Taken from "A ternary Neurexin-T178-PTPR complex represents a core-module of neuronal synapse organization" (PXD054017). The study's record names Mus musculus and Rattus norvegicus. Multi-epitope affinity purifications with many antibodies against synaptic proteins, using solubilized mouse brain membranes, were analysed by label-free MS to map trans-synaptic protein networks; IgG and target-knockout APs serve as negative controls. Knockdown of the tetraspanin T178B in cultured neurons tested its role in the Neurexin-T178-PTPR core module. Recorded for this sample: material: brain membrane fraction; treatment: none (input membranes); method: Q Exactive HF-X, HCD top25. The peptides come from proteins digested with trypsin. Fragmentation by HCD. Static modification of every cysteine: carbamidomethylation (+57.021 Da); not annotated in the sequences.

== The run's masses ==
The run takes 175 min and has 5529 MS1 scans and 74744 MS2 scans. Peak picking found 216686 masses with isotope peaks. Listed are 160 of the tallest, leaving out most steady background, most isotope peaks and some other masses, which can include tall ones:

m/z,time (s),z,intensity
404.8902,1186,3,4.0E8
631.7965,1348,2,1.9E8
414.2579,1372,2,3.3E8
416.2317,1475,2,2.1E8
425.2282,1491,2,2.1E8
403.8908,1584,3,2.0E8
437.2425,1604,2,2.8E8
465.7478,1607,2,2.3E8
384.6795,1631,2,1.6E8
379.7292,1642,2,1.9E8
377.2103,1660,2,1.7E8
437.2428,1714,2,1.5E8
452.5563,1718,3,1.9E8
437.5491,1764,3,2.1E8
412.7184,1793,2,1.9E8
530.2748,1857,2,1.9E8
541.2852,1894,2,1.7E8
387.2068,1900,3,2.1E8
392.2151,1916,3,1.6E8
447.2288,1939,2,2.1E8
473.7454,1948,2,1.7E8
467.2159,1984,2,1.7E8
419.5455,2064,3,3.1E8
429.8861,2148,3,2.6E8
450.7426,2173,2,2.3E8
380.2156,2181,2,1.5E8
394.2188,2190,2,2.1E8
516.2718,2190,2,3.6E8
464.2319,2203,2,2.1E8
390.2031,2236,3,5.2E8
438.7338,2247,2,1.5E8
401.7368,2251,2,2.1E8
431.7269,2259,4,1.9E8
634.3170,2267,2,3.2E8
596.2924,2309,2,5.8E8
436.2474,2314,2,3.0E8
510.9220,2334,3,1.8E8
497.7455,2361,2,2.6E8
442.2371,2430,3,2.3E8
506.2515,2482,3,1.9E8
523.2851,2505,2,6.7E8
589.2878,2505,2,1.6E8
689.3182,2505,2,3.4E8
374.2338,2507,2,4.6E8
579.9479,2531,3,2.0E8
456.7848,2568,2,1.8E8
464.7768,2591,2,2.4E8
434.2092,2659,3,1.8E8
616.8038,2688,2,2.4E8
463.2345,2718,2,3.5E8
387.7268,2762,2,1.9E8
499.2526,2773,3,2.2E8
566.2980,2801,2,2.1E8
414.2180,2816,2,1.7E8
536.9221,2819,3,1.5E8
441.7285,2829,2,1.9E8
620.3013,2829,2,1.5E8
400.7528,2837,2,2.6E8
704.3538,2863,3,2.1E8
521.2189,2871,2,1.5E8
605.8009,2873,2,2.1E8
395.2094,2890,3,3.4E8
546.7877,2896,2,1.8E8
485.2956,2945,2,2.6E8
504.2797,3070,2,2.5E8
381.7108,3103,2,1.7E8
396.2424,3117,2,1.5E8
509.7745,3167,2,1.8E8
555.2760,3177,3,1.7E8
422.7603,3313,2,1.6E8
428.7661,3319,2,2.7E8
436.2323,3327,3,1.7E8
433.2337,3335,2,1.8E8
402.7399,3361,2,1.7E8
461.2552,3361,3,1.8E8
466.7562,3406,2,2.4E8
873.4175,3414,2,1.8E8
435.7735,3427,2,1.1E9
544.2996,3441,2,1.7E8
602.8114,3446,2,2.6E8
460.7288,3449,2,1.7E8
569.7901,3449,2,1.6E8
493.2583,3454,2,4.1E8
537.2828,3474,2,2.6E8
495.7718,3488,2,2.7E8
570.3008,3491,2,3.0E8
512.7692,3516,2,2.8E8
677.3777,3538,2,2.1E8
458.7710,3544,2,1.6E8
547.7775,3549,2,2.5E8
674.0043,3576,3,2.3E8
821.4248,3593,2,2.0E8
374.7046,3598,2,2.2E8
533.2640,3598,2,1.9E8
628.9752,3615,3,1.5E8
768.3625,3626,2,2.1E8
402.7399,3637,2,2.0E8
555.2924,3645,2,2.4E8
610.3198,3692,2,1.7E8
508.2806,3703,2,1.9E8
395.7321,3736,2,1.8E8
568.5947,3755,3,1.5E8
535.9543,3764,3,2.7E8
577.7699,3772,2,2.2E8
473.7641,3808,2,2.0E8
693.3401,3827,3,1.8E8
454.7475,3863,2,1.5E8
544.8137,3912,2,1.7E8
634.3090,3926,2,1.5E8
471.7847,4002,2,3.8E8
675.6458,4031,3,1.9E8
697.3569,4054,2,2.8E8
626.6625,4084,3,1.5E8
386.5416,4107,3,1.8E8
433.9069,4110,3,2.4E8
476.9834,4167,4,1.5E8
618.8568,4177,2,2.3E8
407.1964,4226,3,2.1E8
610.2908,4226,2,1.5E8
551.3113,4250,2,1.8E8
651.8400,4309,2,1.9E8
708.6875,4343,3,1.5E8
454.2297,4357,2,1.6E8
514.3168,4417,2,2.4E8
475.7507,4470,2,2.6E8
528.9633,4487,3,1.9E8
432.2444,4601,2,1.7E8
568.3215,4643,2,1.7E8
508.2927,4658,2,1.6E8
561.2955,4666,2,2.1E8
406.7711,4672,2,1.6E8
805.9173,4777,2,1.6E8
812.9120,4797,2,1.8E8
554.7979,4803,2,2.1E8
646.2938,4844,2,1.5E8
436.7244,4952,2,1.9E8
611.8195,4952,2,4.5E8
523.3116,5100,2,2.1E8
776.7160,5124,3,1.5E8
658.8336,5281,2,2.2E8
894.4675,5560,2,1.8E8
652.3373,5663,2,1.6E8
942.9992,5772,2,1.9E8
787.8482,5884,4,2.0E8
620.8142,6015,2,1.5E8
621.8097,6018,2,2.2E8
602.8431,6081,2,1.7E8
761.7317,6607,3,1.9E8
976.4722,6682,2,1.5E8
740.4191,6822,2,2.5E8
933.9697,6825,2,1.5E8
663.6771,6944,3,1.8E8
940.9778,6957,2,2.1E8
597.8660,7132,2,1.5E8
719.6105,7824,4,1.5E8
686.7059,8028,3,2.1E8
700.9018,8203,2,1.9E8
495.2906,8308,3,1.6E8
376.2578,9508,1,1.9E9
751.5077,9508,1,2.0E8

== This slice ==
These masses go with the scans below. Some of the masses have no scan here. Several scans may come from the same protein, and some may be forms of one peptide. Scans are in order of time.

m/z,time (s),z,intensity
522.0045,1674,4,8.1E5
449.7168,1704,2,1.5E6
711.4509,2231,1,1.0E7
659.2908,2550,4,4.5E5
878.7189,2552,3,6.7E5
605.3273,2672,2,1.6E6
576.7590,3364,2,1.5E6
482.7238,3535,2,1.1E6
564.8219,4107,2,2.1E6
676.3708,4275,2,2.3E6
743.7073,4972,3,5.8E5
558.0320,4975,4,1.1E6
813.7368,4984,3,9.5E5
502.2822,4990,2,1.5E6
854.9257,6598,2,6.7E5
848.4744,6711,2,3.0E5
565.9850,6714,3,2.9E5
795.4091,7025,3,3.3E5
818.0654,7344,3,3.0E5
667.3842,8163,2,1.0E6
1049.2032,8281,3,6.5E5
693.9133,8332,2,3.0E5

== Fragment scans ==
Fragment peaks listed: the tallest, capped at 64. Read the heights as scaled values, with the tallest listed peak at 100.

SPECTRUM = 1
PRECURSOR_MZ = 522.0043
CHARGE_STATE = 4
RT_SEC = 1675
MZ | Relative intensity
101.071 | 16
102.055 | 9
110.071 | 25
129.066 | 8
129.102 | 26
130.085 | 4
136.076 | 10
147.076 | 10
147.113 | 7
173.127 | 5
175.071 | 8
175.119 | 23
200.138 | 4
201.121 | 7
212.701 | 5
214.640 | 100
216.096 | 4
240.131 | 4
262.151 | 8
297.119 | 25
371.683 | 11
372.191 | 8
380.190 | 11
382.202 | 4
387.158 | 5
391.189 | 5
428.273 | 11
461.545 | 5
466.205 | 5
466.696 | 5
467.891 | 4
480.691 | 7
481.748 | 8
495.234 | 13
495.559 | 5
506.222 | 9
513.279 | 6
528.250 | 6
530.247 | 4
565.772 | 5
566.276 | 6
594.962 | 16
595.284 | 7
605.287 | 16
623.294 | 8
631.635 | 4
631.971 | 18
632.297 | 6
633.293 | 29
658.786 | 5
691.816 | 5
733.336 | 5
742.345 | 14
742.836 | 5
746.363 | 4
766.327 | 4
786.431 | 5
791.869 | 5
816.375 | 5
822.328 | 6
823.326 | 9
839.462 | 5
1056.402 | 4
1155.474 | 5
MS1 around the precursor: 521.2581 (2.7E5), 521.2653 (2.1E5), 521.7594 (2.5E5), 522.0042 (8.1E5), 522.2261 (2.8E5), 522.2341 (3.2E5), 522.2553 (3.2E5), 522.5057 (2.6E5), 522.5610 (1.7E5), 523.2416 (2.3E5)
Labelled peaks:
- y1, 175.119
- y3, 428.273
- y3++, 214.640
- y6++, 380.190
- y8++, 466.205
- y10++, 565.772
- y11++, 623.294
- y12++, 691.816
- y12+++, 461.545
- y13++, 742.345
- y13+++, 495.234
- y14++, 791.869
- y14+++, 528.250
- y16+++, 594.962
- b2, 175.071
- y6-NH3++, 371.683
- y13-H2O++, 733.336
- a2, 147.076
- SL-CO internal, 173.127
- AK internal, 200.138
- SL internal, 201.121
- SQ internal, 216.096
- DAKG internal, 372.191
- Imm-Q, 101.071
- Imm-E, 102.055
- Imm-H, 110.071
- y13+++ isotope, 495.559
- y10++ isotope, 566.276
- y13++ isotope, 742.836
Proposed sequence: SSQSLVTHDAKGDSEDPRR
Match probability: 99%
Protein: ATP-binding cassette sub-family A member 7 (Abca7, Q91V24)

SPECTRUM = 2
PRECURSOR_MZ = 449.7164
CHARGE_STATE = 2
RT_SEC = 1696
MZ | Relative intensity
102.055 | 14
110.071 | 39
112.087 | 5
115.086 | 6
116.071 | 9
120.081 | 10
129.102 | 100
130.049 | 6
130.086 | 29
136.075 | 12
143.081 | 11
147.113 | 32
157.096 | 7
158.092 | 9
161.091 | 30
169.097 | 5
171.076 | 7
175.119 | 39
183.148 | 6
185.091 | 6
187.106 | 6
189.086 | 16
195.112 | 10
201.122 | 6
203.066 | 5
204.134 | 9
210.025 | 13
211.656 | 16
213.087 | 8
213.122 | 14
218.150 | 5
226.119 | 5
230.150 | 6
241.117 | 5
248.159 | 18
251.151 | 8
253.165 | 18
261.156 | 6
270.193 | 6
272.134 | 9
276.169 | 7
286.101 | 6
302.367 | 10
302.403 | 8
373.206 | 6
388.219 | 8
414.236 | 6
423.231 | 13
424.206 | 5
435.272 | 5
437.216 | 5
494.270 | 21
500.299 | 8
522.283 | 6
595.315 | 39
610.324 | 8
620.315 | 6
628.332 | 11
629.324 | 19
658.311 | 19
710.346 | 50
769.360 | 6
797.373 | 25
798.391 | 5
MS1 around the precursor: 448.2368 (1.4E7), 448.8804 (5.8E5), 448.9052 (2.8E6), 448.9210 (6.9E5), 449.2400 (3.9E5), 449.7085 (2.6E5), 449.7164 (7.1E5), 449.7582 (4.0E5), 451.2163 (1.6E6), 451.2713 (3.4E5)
Labelled peaks:
- y1, 175.119
- y2, 276.169
- y3, 423.231
- y4, 494.270
- y5, 595.315
- y6, 710.346
- y7, 797.373
- b2, 189.086
- y1-NH3, 158.092
- b2-H2O, 171.076
- b3-H2O, 286.101
- a2, 161.091
- Imm-R-NH3, 112.087
- Imm-F, 120.081
Proposed sequence: TSDTAFTR
Match probability: 99%
Protein: ATP-binding cassette sub-family A member 7 (Abca7, Q91V24)

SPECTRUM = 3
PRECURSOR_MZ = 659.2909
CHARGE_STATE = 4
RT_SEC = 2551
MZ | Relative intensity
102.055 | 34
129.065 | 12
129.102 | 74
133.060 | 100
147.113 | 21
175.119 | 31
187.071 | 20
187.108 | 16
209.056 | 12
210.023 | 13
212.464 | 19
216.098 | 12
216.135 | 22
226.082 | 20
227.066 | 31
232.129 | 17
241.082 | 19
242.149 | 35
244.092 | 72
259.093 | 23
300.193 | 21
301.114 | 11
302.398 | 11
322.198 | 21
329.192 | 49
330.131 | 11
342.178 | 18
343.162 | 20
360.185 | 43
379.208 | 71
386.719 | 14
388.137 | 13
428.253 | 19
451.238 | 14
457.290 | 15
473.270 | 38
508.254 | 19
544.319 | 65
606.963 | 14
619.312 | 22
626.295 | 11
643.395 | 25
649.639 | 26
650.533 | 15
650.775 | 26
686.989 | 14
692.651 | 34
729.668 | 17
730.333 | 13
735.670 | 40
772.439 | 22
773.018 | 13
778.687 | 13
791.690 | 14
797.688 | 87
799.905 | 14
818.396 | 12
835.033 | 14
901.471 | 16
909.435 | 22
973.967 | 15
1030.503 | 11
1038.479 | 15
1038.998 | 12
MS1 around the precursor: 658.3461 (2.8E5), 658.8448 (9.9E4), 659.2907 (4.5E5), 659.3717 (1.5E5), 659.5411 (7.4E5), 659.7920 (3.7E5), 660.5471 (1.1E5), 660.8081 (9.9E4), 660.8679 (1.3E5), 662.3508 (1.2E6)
Labelled peaks:
- y1, 175.119
- y3, 329.192
- y4, 457.290
- y5, 544.319
- y6, 643.395
- y6++, 322.198
- y7, 772.439
- y7++, 386.719
- y8, 901.471
- y8++, 451.238
- y9, 1030.503
- y16++, 909.435
- y17++, 973.967
- y17+++, 649.639
- y18++, 1038.479
- y18+++, 692.651
- y19+++, 735.670
- y20+++, 778.687
- y21+++, 797.688
- b2, 244.092
- b3, 301.114
- b2-H2O, 226.082
- b2-NH3, 227.066
- a2, 216.098
- GE internal, 187.071
- VS internal, 187.108
- SK internal, 216.135
- EE-H2O internal, 241.082
- EE internal, 259.093
- EAE internal, 330.131
- EEE internal, 388.137
- Imm-E, 102.055
- y18++ isotope, 1038.998
Proposed sequence: DQGEEEESSRQEAEEEEVSKPGR
Match probability: 99%
Protein: ATP-binding cassette sub-family A member 7 (Abca7, Q91V24)

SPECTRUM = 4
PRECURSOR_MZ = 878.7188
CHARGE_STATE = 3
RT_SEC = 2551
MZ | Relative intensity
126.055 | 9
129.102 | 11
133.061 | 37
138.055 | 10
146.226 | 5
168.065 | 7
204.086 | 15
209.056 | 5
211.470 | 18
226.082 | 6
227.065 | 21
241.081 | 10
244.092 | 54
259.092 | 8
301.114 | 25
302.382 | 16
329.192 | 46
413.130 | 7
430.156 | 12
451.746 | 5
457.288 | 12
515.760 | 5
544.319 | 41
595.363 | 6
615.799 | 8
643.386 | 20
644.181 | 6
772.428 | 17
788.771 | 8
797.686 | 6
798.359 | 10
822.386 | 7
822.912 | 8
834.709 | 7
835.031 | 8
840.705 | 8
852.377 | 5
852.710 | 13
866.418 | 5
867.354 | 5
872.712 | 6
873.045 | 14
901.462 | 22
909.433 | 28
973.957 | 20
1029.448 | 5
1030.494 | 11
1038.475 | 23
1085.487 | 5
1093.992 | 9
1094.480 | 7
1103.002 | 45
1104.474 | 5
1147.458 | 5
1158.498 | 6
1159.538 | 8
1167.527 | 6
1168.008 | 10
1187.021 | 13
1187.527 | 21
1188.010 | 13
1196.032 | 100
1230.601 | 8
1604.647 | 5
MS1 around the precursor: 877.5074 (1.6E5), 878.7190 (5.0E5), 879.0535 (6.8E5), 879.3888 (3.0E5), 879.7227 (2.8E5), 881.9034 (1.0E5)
Same neutral mass as scan 3, at another charge and at about the same time. Shared peaks include scan 3's y5, y6, y7, y8, y16++, y17++, y18++ and y21+++.
Labelled peaks:
- y3, 329.192
- y4, 457.288
- y5, 544.319
- y6, 643.386
- y7, 772.428
- y8, 901.462
- y9++, 515.760
- y10, 1159.538
- y11, 1230.601
- y11++, 615.799
- y14++, 822.386
- y16++, 909.433
- y17++, 973.957
- y18++, 1038.475
- y19++, 1103.002
- y20++, 1167.527
- y21++, 1196.032
- y21+++, 797.686
- b2, 244.092
- b3, 301.114
- b4, 430.156
- b10, 1147.458
- b14, 1604.647
- b15++, 867.354
- y19-H2O++, 1093.992
- y19-NH3++, 1094.480
- y20-H2O++, 1158.498
- y21-H2O++, 1187.021
- y21-NH3++, 1187.527
- b2-H2O, 226.082
- b2-NH3, 227.065
- b4-NH3, 413.130
- parent-H2O+++, 872.712
- parent-NH3+++, 873.045
- EE-H2O internal, 241.081
- EE internal, 259.092
- y21-NH3++ isotope, 1188.010
Proposed sequence: DQGEEEESSRQEAEEEEVSKPGR
Match probability: 99%
Protein: ATP-binding cassette sub-family A member 7 (Abca7, Q91V24)

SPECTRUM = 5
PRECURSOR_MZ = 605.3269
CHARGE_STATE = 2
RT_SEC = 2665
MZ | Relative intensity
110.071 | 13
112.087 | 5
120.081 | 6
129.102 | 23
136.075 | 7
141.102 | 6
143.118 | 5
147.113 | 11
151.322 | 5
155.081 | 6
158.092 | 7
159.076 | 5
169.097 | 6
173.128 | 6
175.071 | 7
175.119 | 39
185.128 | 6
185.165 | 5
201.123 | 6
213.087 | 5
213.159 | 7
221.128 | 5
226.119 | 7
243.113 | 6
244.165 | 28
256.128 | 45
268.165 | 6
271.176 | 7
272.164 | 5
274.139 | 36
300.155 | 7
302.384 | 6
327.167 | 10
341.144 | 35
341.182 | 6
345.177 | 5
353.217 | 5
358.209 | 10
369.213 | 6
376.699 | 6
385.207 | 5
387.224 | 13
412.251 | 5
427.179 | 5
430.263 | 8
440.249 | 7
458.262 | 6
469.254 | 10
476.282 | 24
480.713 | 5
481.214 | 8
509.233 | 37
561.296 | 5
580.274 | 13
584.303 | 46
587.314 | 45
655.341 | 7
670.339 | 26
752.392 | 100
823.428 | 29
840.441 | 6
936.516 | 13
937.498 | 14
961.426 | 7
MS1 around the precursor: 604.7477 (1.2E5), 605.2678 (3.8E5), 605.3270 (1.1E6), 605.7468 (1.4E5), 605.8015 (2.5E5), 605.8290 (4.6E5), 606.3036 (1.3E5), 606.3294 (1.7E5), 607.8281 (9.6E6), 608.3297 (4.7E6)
Labelled peaks:
- y1, 147.113
- y2, 244.165
- y5, 584.303
- y6, 655.341
- y7, 752.392
- y7++, 376.699
- y8, 823.428
- y9, 936.516
- b2, 175.071
- b3, 274.139
- b4, 387.224
- b5, 458.262
- y1-H2O, 129.102
- y3-H2O, 341.182
- b3-H2O, 256.128
- b4-H2O, 369.213
- b5-H2O, 440.249
- a5, 430.263
- AP-CO internal, 141.102
- AP internal, 169.097
- LA internal, 185.128
- VL-CO internal, 185.165
- DP internal, 213.087
- VL internal, 213.159
- PQ internal, 226.119
- PQD internal, 341.144
- LAPA internal, 353.217
- PAPQD internal, 509.233
Proposed sequence: SSVLAPAPQDPK
Match probability: 99%
Protein: ATP-binding cassette sub-family A member 7 (Abca7, Q91V24)

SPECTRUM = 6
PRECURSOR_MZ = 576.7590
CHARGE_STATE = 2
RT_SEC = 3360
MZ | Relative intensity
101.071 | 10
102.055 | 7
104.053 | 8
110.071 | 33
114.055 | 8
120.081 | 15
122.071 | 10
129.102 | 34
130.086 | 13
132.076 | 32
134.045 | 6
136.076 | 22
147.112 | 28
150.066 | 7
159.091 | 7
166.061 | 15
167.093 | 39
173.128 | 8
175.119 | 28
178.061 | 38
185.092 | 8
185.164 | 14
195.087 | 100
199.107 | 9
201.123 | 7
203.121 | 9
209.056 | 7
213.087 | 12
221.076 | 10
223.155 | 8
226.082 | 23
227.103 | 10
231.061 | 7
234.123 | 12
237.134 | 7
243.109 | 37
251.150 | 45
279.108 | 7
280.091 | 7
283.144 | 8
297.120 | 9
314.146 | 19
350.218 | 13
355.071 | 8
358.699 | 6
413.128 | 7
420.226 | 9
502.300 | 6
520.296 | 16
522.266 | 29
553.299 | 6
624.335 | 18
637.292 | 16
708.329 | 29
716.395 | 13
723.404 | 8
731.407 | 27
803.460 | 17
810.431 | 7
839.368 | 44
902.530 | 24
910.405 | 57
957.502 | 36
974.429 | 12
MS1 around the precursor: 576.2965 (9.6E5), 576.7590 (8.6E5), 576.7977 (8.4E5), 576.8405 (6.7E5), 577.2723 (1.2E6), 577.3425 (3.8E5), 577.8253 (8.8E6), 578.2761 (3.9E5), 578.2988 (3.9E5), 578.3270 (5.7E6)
Labelled peaks:
- y1, 175.119
- y4, 522.266
- y5, 637.292
- y6, 708.329
- y7, 839.368
- y8, 910.405
- b2, 243.109
- b3, 314.146
- b2-NH3, 226.082
- b3-NH3, 297.120
- Imm-Q, 101.071
- Imm-E, 102.055
- Imm-M, 104.053
- Imm-F, 120.081
Proposed sequence: NQAMADAFER
Match probability: 99%
Protein: ATP-binding cassette sub-family A member 7 (Abca7, Q91V24)

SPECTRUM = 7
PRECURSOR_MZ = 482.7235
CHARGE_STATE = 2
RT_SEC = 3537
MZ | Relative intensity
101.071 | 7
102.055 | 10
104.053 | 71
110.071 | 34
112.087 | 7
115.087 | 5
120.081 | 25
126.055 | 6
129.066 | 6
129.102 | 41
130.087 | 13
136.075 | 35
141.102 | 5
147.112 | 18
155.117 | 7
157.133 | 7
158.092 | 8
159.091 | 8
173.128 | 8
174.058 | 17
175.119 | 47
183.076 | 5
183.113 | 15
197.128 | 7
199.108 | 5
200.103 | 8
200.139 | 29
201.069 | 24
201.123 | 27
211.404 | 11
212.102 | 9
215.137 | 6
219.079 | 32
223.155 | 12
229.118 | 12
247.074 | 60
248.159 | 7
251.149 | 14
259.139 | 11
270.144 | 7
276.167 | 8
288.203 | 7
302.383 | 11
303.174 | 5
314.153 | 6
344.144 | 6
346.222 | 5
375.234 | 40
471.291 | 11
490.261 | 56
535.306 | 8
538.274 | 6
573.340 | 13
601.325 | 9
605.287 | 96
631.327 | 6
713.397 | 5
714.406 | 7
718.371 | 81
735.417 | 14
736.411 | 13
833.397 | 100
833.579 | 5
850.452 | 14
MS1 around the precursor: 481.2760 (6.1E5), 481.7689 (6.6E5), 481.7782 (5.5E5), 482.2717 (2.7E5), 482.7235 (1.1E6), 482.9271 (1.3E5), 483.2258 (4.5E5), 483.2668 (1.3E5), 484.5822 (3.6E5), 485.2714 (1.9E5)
Labelled peaks:
- y1, 175.119
- y2, 276.167
- y3, 375.234
- y4, 490.261
- y5, 605.287
- y6, 718.371
- y7, 833.397
- b2, 247.074
- y1-NH3, 158.092
- y2-NH3, 259.139
- a2, 219.079
- VT-CO internal, 173.128
- VT-H2O internal, 183.113
- VT internal, 201.123
- DI internal, 229.118
- DID internal, 344.144
- Imm-M, 104.053
- Imm-R-NH3, 112.087
Proposed sequence: MDIDDVTR
Match probability: 99%
Protein: ATP-binding cassette sub-family A member 7 (Abca7, Q91V24)

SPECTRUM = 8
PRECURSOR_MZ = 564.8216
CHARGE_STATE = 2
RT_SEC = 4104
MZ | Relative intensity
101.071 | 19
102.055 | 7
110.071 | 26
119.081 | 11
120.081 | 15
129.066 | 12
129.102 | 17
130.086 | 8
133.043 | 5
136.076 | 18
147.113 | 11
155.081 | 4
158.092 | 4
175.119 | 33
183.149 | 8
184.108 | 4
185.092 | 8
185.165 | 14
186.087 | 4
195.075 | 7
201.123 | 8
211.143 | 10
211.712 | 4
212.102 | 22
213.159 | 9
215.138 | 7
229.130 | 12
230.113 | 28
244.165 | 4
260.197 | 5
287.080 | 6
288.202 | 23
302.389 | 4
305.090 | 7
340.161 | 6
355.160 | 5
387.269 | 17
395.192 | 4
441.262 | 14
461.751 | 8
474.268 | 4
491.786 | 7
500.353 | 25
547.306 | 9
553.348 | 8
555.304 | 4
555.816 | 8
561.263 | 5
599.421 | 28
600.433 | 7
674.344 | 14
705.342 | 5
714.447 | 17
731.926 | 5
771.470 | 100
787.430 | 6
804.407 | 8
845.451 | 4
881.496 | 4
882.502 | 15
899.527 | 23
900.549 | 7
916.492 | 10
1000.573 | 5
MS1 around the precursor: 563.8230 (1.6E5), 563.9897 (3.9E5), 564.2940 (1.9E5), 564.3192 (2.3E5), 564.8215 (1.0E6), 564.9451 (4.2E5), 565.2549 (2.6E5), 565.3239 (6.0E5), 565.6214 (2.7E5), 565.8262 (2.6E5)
Labelled peaks:
- y1, 175.119
- y2, 288.202
- y3, 387.269
- y4, 500.353
- y5, 599.421
- y6, 714.447
- y7, 771.470
- y8, 899.527
- y9, 1000.573
- b2, 129.066
- b3, 230.113
- y1-NH3, 158.092
- y8-NH3, 882.502
- y8-H2O++, 441.262
- y9-H2O++, 491.786
- b3-H2O, 212.102
- b4-H2O, 340.161
- a2, 101.071
- parent-H2O++, 555.816
- VL-CO internal, 185.165
- QG internal, 186.087
- VL internal, 213.159
- y5 isotope, 600.433
Proposed sequence: GATQGDVLVLR
Match probability: 99%
Protein: ATP-binding cassette sub-family A member 7 (Abca7, Q91V24)

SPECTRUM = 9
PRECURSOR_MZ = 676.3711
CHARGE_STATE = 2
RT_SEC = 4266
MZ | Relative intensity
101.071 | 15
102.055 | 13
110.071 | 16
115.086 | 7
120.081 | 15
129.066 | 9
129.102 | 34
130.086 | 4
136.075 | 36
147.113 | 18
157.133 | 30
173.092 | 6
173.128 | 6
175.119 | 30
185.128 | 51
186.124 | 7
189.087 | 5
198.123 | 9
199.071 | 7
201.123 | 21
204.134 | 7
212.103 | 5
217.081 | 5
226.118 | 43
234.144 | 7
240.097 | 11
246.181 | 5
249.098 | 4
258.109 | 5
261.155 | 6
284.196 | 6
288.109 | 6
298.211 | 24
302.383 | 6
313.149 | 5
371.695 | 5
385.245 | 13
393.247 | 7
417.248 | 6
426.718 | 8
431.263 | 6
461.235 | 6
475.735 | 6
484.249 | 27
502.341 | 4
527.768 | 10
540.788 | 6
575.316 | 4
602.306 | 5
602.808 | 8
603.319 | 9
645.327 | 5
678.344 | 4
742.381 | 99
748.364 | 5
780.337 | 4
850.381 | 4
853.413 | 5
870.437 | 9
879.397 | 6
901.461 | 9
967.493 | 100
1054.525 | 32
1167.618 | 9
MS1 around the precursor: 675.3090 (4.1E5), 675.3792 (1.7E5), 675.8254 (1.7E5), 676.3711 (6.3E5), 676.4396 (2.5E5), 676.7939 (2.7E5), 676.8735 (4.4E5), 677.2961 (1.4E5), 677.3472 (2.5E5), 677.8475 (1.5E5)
Labelled peaks:
- y1, 175.119
- y6, 645.327
- y7, 742.381
- y7++, 371.695
- y8, 870.437
- y9, 967.493
- y9++, 484.249
- y10, 1054.525
- y10++, 527.768
- y11, 1167.618
- b2, 185.128
- b3, 298.211
- b4, 385.245
- y8-NH3, 853.413
- y8-H2O++, 426.718
- y9-NH3++, 475.735
- a2, 157.133
- LS-CO internal, 173.128
- PQ-CO internal, 198.123
- LS internal, 201.123
- PQ internal, 226.118
- SPQ internal, 313.149
- Imm-Q, 101.071
Proposed sequence: ALLSPQPGNALDR
Match probability: 99%
Protein: ATP-binding cassette sub-family A member 7 (Abca7, Q91V24)

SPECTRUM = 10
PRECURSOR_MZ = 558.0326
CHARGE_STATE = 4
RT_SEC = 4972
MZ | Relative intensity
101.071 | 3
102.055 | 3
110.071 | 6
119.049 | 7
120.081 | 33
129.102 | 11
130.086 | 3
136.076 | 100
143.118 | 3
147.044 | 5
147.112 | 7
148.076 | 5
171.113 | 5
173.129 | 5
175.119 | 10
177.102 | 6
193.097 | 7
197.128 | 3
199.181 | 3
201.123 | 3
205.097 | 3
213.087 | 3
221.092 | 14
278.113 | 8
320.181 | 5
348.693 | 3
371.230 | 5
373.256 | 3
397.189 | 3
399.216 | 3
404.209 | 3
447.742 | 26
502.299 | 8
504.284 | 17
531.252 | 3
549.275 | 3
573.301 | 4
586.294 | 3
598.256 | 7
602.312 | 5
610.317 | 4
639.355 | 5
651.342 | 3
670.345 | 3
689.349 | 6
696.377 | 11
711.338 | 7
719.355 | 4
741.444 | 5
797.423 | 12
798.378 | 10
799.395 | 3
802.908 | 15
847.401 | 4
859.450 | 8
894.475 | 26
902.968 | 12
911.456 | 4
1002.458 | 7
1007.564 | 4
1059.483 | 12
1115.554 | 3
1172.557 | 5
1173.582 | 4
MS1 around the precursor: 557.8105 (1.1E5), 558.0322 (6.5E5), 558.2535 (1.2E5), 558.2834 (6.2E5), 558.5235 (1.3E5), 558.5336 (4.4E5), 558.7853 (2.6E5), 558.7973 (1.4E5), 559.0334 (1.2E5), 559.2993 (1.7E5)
Labelled peaks:
- y1, 175.119
- y3, 373.256
- y4, 502.299
- y5, 639.355
- y5++, 320.181
- y6, 696.377
- y6++, 348.693
- y7, 797.423
- y7++, 399.216
- y8, 894.475
- y8++, 447.742
- y9, 1007.564
- y9++, 504.284
- y11++, 610.317
- y15++, 802.908
- y16++, 859.450
- y16+++, 573.301
- y17++, 902.968
- y17+++, 602.312
- y18+++, 651.342
- y19+++, 670.345
- y20+++, 689.349
- b2, 221.092
- b3, 278.113
- a2, 193.097
- LG-CO internal, 143.118
- LG internal, 171.113
- SL-CO internal, 173.129
- GF-CO internal, 177.102
- SL internal, 201.123
- GF internal, 205.097
- DP internal, 213.087
- Imm-E, 102.055
- Imm-H, 110.071
- Imm-F, 120.081
- Imm-Y, 136.076
Proposed sequence: YGGFSLGGRDPDLPTGHEVVR
Match probability: 99%
Protein: ATP-binding cassette sub-family A member 7 (Abca7, Q91V24)

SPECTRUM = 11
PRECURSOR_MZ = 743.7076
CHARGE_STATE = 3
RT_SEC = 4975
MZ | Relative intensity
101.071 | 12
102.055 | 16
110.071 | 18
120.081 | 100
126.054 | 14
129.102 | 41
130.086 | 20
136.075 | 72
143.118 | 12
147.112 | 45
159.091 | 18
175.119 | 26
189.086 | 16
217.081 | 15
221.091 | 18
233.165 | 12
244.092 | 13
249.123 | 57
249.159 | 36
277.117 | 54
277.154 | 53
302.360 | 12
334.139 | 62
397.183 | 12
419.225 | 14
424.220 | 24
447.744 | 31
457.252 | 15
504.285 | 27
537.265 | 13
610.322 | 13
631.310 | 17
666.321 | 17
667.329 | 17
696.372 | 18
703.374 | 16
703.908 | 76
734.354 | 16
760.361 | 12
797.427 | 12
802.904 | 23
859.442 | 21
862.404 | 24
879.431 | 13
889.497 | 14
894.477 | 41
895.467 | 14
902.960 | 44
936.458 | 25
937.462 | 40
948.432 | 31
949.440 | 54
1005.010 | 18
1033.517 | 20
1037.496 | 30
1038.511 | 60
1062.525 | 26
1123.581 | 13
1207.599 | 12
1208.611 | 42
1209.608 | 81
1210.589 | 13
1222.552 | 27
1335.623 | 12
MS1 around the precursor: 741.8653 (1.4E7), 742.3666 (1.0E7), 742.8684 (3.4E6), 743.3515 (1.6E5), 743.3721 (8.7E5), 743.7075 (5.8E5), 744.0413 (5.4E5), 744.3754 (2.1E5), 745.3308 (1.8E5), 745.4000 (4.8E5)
Same neutral mass as scan 10, at another charge and at about the same time. The peaks in common include that scan's y7, y8, y8++, y9++, y11++, y15++, y16++ and y17++.
Labelled peaks:
- y1, 175.119
- y6, 696.372
- y7, 797.427
- y8, 894.477
- y8++, 447.744
- y9++, 504.285
- y11++, 610.322
- y15++, 802.904
- y16++, 859.442
- y17++, 902.960
- y19++, 1005.010
- y20++, 1033.517
- b2, 221.091
- b12, 1222.552
- b13, 1335.623
- Imm-E, 102.055
- Imm-H, 110.071
- Imm-F, 120.081
- Imm-Y, 136.075
- y8 isotope, 895.467
Proposed sequence: YGGFSLGGRDPDLPTGHEVVR
Match probability: 99%
Protein: ATP-binding cassette sub-family A member 7 (Abca7, Q91V24)

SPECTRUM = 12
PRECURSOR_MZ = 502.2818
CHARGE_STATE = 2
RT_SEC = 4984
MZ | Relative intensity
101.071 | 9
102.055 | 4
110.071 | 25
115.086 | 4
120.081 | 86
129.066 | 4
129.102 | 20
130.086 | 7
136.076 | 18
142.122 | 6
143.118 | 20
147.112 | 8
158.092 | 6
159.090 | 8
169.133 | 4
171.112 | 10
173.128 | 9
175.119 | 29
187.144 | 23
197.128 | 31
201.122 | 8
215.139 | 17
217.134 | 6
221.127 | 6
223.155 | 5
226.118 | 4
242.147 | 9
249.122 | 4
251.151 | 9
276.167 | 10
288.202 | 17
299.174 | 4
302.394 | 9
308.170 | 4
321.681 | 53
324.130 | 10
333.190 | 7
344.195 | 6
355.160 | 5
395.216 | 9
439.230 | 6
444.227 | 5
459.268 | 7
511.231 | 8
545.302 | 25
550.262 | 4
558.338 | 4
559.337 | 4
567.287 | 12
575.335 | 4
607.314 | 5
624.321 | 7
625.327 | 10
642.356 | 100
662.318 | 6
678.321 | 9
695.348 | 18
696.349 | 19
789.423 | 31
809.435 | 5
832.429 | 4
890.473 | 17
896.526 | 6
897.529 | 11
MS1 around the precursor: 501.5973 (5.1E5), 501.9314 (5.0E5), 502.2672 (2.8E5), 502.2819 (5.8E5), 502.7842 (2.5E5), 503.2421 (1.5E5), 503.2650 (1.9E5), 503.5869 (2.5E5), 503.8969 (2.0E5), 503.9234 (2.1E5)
Labelled peaks:
- y1, 175.119
- y2, 288.202
- y5, 545.302
- y6, 642.356
- y6++, 321.681
- y7, 789.423
- y7++, 395.216
- y8, 890.473
- b2, 215.139
- y1-NH3, 158.092
- y6-NH3, 625.327
- b2-H2O, 197.128
- b3-H2O, 344.195
- a2, 187.144
- GA-CO internal, 101.071
- GA internal, 129.066
- TF-CO internal, 221.127
- PGA internal, 226.118
- TF internal, 249.122
- PGAE internal, 355.160
- Imm-E, 102.055
- Imm-F, 120.081
Proposed sequence: ITFPGAELR
Match probability: 99%
Protein: ATP-binding cassette sub-family A member 7 (Abca7, Q91V24)
Likely interfering peptide: AVADHIPQLVQGVR/3 at m/z 501.62, with b2 171.112, b3 242.147, y4 459.268, y5 558.338, b6 607.314, b8 832.429, y8 896.526

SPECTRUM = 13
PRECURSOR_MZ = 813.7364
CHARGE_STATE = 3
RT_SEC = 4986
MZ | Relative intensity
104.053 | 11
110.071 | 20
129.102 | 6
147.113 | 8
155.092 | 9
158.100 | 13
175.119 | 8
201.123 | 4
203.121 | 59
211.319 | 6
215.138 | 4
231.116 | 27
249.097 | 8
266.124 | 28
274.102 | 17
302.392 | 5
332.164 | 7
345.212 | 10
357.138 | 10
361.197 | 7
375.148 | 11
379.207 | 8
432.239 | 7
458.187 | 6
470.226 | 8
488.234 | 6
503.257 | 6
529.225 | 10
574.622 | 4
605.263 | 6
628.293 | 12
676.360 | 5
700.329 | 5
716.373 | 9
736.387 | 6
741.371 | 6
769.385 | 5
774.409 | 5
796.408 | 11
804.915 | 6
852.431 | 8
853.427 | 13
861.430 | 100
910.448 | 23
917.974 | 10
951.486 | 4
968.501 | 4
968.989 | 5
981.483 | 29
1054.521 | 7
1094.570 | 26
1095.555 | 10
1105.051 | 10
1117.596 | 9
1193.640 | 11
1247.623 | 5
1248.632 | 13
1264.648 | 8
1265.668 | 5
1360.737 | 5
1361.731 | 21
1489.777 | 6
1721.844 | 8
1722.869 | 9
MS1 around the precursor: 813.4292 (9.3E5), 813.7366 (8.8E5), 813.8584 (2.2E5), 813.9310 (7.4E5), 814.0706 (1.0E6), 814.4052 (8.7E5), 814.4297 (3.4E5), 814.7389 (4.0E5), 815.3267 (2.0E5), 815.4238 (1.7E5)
Labelled peaks:
- y1, 175.119
- y4, 503.257
- y6, 716.373
- y7, 853.427
- y8, 910.448
- y9, 981.483
- y10, 1094.570
- y11, 1193.640
- y15++, 769.385
- y17, 1721.844
- y17++, 861.430
- y18++, 917.974
- y19++, 968.501
- y21++, 1054.521
- y22++, 1105.051
- b2, 231.116
- b3, 332.164
- b6, 605.263
- y17-H2O++, 852.431
- b7-H2O, 700.329
- a2, 203.121
- VT internal, 201.123
- TL internal, 215.138
- AGH internal, 266.124
- TGD internal, 274.102
- TGDT internal, 375.148
- LAGH internal, 379.207
- PSSGE internal, 458.187
- PSSGEA internal, 529.225
- Imm-M, 104.053
- Imm-H, 110.071
- y19++ isotope, 968.989
- y10 isotope, 1095.555
- y17 isotope, 1722.869
Proposed sequence: MVTGDTLPSSGEAVLAGHNVAQER
Match probability: 99%
Protein: ATP-binding cassette sub-family A member 7 (Abca7, Q91V24)

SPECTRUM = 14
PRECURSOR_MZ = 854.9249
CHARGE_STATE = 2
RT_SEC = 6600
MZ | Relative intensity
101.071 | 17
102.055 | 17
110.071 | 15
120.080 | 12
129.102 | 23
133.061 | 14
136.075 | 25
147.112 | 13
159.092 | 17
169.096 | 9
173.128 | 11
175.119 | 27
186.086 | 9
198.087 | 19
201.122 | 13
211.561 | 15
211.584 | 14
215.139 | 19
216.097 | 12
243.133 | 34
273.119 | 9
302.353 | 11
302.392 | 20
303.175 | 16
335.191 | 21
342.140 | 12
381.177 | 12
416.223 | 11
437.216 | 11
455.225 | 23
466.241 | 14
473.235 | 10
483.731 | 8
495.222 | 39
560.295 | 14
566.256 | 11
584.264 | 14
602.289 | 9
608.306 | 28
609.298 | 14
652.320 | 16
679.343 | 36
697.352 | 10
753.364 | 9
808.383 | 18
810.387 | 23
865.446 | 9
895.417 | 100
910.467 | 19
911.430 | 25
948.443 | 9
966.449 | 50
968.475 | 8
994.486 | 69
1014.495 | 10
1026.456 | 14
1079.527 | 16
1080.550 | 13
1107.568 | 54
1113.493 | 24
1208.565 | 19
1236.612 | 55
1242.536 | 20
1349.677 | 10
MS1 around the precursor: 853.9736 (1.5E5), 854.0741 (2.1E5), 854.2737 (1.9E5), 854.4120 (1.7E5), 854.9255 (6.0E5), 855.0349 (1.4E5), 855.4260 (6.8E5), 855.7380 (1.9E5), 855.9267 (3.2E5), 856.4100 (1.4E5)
Labelled peaks:
- y1, 147.112
- y3, 335.191
- y4, 495.222
- y5, 608.306
- y6, 679.343
- y7, 808.383
- y8, 895.417
- y9, 994.486
- y10, 1107.568
- y11, 1236.612
- b3, 216.097
- b4, 273.119
- b6, 473.235
- y1-H2O, 129.102
- b3-H2O, 198.087
- b5-H2O, 342.140
- b6-H2O, 455.225
- b7-H2O, 584.264
- b8-H2O, 697.352
- SL-CO internal, 173.128
- SL internal, 201.122
- LE-CO internal, 215.139
- LE internal, 243.133
- Imm-E, 102.055
- y5 isotope, 609.298
Proposed sequence: GSAGSLELVSEALCSTK
Match probability: 99%
Protein: ATP-binding cassette sub-family A member 7 (Abca7, Q91V24)

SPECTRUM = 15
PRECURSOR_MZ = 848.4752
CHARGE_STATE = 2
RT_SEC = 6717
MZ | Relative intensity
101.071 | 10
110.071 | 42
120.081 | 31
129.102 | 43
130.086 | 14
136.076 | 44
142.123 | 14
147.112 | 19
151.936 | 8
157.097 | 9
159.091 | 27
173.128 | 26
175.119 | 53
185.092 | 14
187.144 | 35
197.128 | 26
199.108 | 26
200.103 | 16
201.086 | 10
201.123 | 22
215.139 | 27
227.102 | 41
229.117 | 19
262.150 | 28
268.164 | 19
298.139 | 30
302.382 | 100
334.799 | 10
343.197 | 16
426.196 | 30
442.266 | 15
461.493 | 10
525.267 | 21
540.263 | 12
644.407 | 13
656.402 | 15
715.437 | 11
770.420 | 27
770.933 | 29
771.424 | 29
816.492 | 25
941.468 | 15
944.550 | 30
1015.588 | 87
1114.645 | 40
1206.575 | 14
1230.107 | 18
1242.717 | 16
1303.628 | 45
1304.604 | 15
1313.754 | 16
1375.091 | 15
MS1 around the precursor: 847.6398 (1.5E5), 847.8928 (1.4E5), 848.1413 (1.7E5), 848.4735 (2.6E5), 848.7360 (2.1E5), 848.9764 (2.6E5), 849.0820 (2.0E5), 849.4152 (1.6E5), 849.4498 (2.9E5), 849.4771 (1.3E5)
Labelled peaks:
- y1, 175.119
- y6, 644.407
- y7, 715.437
- y8, 816.492
- y9, 944.550
- y10, 1015.588
- y11, 1114.645
- y12, 1242.717
- y13, 1313.754
- y15++, 770.420
- b2, 157.097
- a2, 129.102
- PEA internal, 298.139
- PEAQ internal, 426.196
- PEAQV internal, 525.267
- Imm-Q, 101.071
- y15++ isotope, 770.933
- y15++ 2nd isotope, 771.424
Proposed sequence: GVPEAQVAQTALSGLVR
Match probability: 99%
Protein: ATP-binding cassette sub-family A member 7 (Abca7, Q91V24)

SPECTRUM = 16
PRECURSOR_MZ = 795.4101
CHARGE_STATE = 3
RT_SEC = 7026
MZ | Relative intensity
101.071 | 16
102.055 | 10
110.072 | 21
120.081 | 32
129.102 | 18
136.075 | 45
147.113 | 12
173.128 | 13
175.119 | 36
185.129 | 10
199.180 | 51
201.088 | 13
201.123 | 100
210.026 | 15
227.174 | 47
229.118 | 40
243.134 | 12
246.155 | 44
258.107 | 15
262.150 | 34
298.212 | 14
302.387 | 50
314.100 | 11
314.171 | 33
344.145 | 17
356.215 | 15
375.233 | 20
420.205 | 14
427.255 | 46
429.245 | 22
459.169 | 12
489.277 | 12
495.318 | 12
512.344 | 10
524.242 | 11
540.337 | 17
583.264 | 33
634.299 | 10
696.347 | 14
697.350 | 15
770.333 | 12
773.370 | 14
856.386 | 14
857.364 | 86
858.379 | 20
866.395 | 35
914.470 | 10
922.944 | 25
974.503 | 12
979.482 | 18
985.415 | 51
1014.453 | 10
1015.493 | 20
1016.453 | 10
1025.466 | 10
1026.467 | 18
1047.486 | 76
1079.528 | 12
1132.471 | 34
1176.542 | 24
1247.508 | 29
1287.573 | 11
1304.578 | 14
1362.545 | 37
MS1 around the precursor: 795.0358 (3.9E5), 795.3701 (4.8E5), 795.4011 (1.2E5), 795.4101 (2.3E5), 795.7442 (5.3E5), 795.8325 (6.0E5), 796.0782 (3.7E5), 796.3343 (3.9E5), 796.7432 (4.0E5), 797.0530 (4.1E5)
Labelled peaks:
- y1, 175.119
- y2, 246.155
- y4, 489.277
- y9, 1047.486
- y9++, 524.242
- y10, 1176.542
- y11, 1304.578
- y14++, 773.370
- y16++, 866.395
- y17++, 922.944
- y18++, 979.482
- y20++, 1079.528
- b2, 227.174
- b3, 356.215
- b4, 427.255
- b5, 540.337
- y11-NH3, 1287.573
- a2, 199.180
- a5, 512.344
- GEA internal, 258.107
- ALL internal, 298.212
- LEA internal, 314.171
- Imm-Q, 101.071
- Imm-E, 102.055
Proposed sequence: LLEALLGEAGLQEPSMQDKDAR
Match probability: 99%
Protein: ATP-binding cassette sub-family A member 7 (Abca7, Q91V24)

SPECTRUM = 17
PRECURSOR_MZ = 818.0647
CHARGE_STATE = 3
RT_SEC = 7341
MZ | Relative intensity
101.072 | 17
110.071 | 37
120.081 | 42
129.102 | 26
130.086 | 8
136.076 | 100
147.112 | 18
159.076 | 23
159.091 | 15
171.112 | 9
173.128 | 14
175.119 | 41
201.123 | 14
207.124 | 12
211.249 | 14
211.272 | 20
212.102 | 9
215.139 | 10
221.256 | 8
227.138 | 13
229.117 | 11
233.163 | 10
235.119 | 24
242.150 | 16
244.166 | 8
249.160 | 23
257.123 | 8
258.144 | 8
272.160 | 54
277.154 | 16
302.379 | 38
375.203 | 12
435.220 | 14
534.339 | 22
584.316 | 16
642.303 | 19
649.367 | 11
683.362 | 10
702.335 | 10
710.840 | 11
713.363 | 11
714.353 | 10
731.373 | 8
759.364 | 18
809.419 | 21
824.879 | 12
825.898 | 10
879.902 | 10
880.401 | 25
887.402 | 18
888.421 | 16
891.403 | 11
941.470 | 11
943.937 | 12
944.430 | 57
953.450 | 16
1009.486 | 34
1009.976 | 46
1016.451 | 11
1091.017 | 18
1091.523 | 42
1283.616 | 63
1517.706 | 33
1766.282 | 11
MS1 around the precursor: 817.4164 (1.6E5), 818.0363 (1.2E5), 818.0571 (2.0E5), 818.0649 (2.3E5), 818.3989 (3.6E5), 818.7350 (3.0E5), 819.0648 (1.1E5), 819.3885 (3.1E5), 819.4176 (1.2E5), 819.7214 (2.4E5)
Labelled peaks:
- y1, 175.119
- y4, 534.339
- y5, 649.367
- y10, 1283.616
- y10++, 642.303
- y11++, 710.840
- y12, 1517.706
- y12++, 759.364
- y13++, 824.879
- y17++, 1091.017
- b2, 159.076
- b3, 272.160
- b4, 435.220
- y11-NH3++, 702.335
- y14-H2O++, 879.902
- y14-NH3++, 880.401
- y15-H2O++, 943.937
- y15-NH3++, 944.430
- a3, 244.166
- GL internal, 171.112
- PH-CO internal, 207.124
- PH internal, 235.119
- LQ internal, 242.150
- LY-CO internal, 249.160
- QQ internal, 257.123
- LY internal, 277.154
- Imm-Q, 101.072
- Imm-H, 110.071
- Imm-F, 120.081
- Imm-Y, 136.076
- y17++ isotope, 1091.523
Proposed sequence: TGLYLQQMPHPCYVDDVFLR
Match probability: 99%
Protein: ATP-binding cassette sub-family A member 7 (Abca7, Q91V24)

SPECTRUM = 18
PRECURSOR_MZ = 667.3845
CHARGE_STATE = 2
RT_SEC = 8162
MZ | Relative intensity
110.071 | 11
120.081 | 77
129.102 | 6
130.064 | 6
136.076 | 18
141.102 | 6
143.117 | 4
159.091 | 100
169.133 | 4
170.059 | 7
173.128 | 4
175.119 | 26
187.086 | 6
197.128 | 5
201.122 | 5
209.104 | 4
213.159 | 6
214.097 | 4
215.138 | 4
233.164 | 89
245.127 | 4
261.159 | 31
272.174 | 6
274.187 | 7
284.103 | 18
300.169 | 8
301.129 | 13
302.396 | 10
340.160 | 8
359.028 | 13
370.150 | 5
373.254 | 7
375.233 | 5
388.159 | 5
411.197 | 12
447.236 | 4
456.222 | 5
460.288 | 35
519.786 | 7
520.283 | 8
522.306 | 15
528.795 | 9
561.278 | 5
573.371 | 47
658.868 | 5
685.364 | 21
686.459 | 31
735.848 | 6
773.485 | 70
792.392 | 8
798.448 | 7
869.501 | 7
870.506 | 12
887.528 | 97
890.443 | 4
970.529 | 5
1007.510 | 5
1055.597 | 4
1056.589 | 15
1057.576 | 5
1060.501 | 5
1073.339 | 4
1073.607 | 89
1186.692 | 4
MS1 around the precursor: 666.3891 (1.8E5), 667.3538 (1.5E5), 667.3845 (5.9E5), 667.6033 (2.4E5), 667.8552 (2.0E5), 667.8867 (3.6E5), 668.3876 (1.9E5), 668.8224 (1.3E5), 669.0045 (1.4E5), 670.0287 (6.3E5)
Labelled peaks:
- y1, 175.119
- y2, 274.187
- y3, 373.254
- y4, 460.288
- y5, 573.371
- y6, 686.459
- y7, 773.485
- y8, 887.528
- y9, 1073.607
- y10, 1186.692
- b2, 261.159
- b3, 447.236
- b4, 561.278
- y8-NH3, 870.506
- y9-H2O, 1055.597
- y9-NH3, 1056.589
- y9-NH3++, 528.795
- a2, 233.164
- parent-NH3++, 658.868
- SL-CO internal, 173.128
- SL internal, 201.122
- LW-CO internal, 272.174
- LW internal, 300.169
- WN internal, 301.129
- WNS-H2O internal, 370.150
- WNS internal, 388.159
- Imm-F, 120.081
- Imm-W, 159.091
- y9-NH3 isotope, 1057.576
Proposed sequence: FLWNSLLSVVR
Match probability: 99%
Protein: ATP-binding cassette sub-family A member 7 (Abca7, Q91V24)

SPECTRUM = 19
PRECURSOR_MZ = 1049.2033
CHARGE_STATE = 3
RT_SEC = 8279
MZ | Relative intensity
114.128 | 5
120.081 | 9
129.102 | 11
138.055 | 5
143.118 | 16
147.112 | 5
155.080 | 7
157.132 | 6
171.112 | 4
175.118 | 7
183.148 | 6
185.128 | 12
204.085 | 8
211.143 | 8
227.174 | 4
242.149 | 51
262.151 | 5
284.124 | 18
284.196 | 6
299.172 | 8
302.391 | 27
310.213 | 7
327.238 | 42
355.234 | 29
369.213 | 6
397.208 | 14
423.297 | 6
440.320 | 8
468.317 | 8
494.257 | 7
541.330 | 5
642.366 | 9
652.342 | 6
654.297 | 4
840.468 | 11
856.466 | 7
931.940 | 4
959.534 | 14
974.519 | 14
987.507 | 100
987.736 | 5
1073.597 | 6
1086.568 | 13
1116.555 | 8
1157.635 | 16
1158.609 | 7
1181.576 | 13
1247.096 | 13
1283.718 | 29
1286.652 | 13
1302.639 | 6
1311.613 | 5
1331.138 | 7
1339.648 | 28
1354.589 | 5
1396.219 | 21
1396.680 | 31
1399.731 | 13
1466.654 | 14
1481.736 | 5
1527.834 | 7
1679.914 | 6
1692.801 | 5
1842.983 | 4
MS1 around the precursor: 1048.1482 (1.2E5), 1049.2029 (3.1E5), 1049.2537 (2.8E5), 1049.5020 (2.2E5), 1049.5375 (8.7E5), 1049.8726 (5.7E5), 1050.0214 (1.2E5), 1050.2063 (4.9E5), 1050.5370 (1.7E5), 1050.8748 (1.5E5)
Labelled peaks:
- y1, 175.118
- y2, 262.151
- y9, 987.507
- y9++, 494.257
- y10, 1086.568
- y11, 1157.635
- y12, 1286.652
- y13, 1399.731
- y14, 1527.834
- y17, 1842.983
- y21++, 1181.576
- y22++, 1247.096
- y24++, 1339.648
- b2, 185.128
- b3, 242.149
- b4, 355.234
- b5, 468.317
- y23-NH3++, 1302.639
- y24-NH3++, 1331.138
- a2, 157.132
- a4, 327.238
- a5, 440.320
- GI-CO internal, 143.118
- GI internal, 171.112
- IL internal, 227.174
- GIL internal, 284.196
- LGQ internal, 299.172
- EAVP internal, 397.208
Proposed sequence: LAGILGQMMECVSLDKLEAVPSEEALVSR
Match probability: 99%
Protein: ATP-binding cassette sub-family A member 7 (Abca7, Q91V24)

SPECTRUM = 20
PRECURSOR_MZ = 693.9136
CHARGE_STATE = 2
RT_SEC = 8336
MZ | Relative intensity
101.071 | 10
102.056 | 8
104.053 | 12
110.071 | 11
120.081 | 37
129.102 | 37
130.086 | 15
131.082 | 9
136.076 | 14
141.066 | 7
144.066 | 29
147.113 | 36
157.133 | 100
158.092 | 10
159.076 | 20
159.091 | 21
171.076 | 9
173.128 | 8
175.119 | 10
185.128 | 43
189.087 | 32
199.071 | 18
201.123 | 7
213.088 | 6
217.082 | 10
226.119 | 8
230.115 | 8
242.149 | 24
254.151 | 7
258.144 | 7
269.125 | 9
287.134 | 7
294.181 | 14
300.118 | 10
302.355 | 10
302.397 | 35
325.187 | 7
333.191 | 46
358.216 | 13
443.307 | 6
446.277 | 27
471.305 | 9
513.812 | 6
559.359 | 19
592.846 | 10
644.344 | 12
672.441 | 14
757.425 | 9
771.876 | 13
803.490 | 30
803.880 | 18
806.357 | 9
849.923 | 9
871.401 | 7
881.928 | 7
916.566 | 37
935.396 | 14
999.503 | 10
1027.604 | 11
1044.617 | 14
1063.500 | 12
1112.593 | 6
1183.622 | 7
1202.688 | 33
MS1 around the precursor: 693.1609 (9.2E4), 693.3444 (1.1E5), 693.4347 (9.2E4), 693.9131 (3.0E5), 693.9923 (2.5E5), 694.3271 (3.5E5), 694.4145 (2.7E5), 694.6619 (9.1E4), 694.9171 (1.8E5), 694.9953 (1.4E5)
Labelled peaks:
- y1, 147.113
- y2, 333.191
- y3, 446.277
- y4, 559.359
- y5, 672.441
- y6, 803.490
- y7, 916.566
- y8, 1044.617
- y10, 1202.688
- b2, 185.128
- b3, 242.149
- y1-H2O, 129.102
- y1-NH3, 130.086
- y8-NH3, 1027.604
- y10-H2O++, 592.846
- b4-H2O, 325.187
- a2, 157.133
- GT-CO internal, 131.082
- GT-H2O internal, 141.066
- GT internal, 159.076
- TQ internal, 230.115
- GTQ-H2O internal, 269.125
- GTQ internal, 287.134
- LML internal, 358.216
- LMLL internal, 471.305
- Imm-Q, 101.071
- Imm-M, 104.053
- Imm-W, 159.091
Proposed sequence: ALGTQLMLLLWK
Match probability: 99%
Protein: ATP-binding cassette sub-family A member 7 (Abca7, Q91V24)

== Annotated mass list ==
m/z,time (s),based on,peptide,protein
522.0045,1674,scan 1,SSQSLVTHDAKGDSEDPRR,Abca7
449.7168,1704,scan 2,TSDTAFTR,Abca7
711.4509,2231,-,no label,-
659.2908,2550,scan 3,DQGEEEESSRQEAEEEEVSKPGR,Abca7
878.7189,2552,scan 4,DQGEEEESSRQEAEEEEVSKPGR,Abca7
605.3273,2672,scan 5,SSVLAPAPQDPK,Abca7
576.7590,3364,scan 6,NQAMADAFER,Abca7
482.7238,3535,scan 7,MDIDDVTR,Abca7
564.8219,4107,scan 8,GATQGDVLVLR,Abca7
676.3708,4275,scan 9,ALLSPQPGNALDR,Abca7
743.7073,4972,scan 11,YGGFSLGGRDPDLPTGHEVVR,Abca7
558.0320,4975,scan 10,YGGFSLGGRDPDLPTGHEVVR,Abca7
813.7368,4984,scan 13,MVTGDTLPSSGEAVLAGHNVAQER,Abca7
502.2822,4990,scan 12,ITFPGAELR,Abca7
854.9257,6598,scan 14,GSAGSLELVSEALCSTK,Abca7
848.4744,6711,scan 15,GVPEAQVAQTALSGLVR,Abca7
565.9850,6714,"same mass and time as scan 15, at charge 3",GVPEAQVAQTALSGLVR,Abca7
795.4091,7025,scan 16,LLEALLGEAGLQEPSMQDKDAR,Abca7
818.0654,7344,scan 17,TGLYLQQMPHPCYVDDVFLR,Abca7
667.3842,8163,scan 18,FLWNSLLSVVR,Abca7
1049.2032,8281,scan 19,LAGILGQMMECVSLDKLEAVPSEEALVSR,Abca7
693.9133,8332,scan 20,ALGTQLMLLLWK,Abca7

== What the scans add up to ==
- Scans 1, 2, 3, 4, 5, 6, 7, 8, 9, 10, 11, 12, 13, 14, 15, 16, 17, 18, 19 and 20: 18 peptides of ATP-binding cassette sub-family A member 7 (Abca7, Q91V24). These scans cover residues 2-13, 209-225, 393-421, 465-472, 522-541, 779-790, 1037-1055, 1065-1072, 1299-1320, 1428-1448, 1455-1467, 1720-1729, 1800-1810, 1853-1876, 1910-1926, 1977-1987, 2054-2062 and 2117-2139 of its 2159 residues.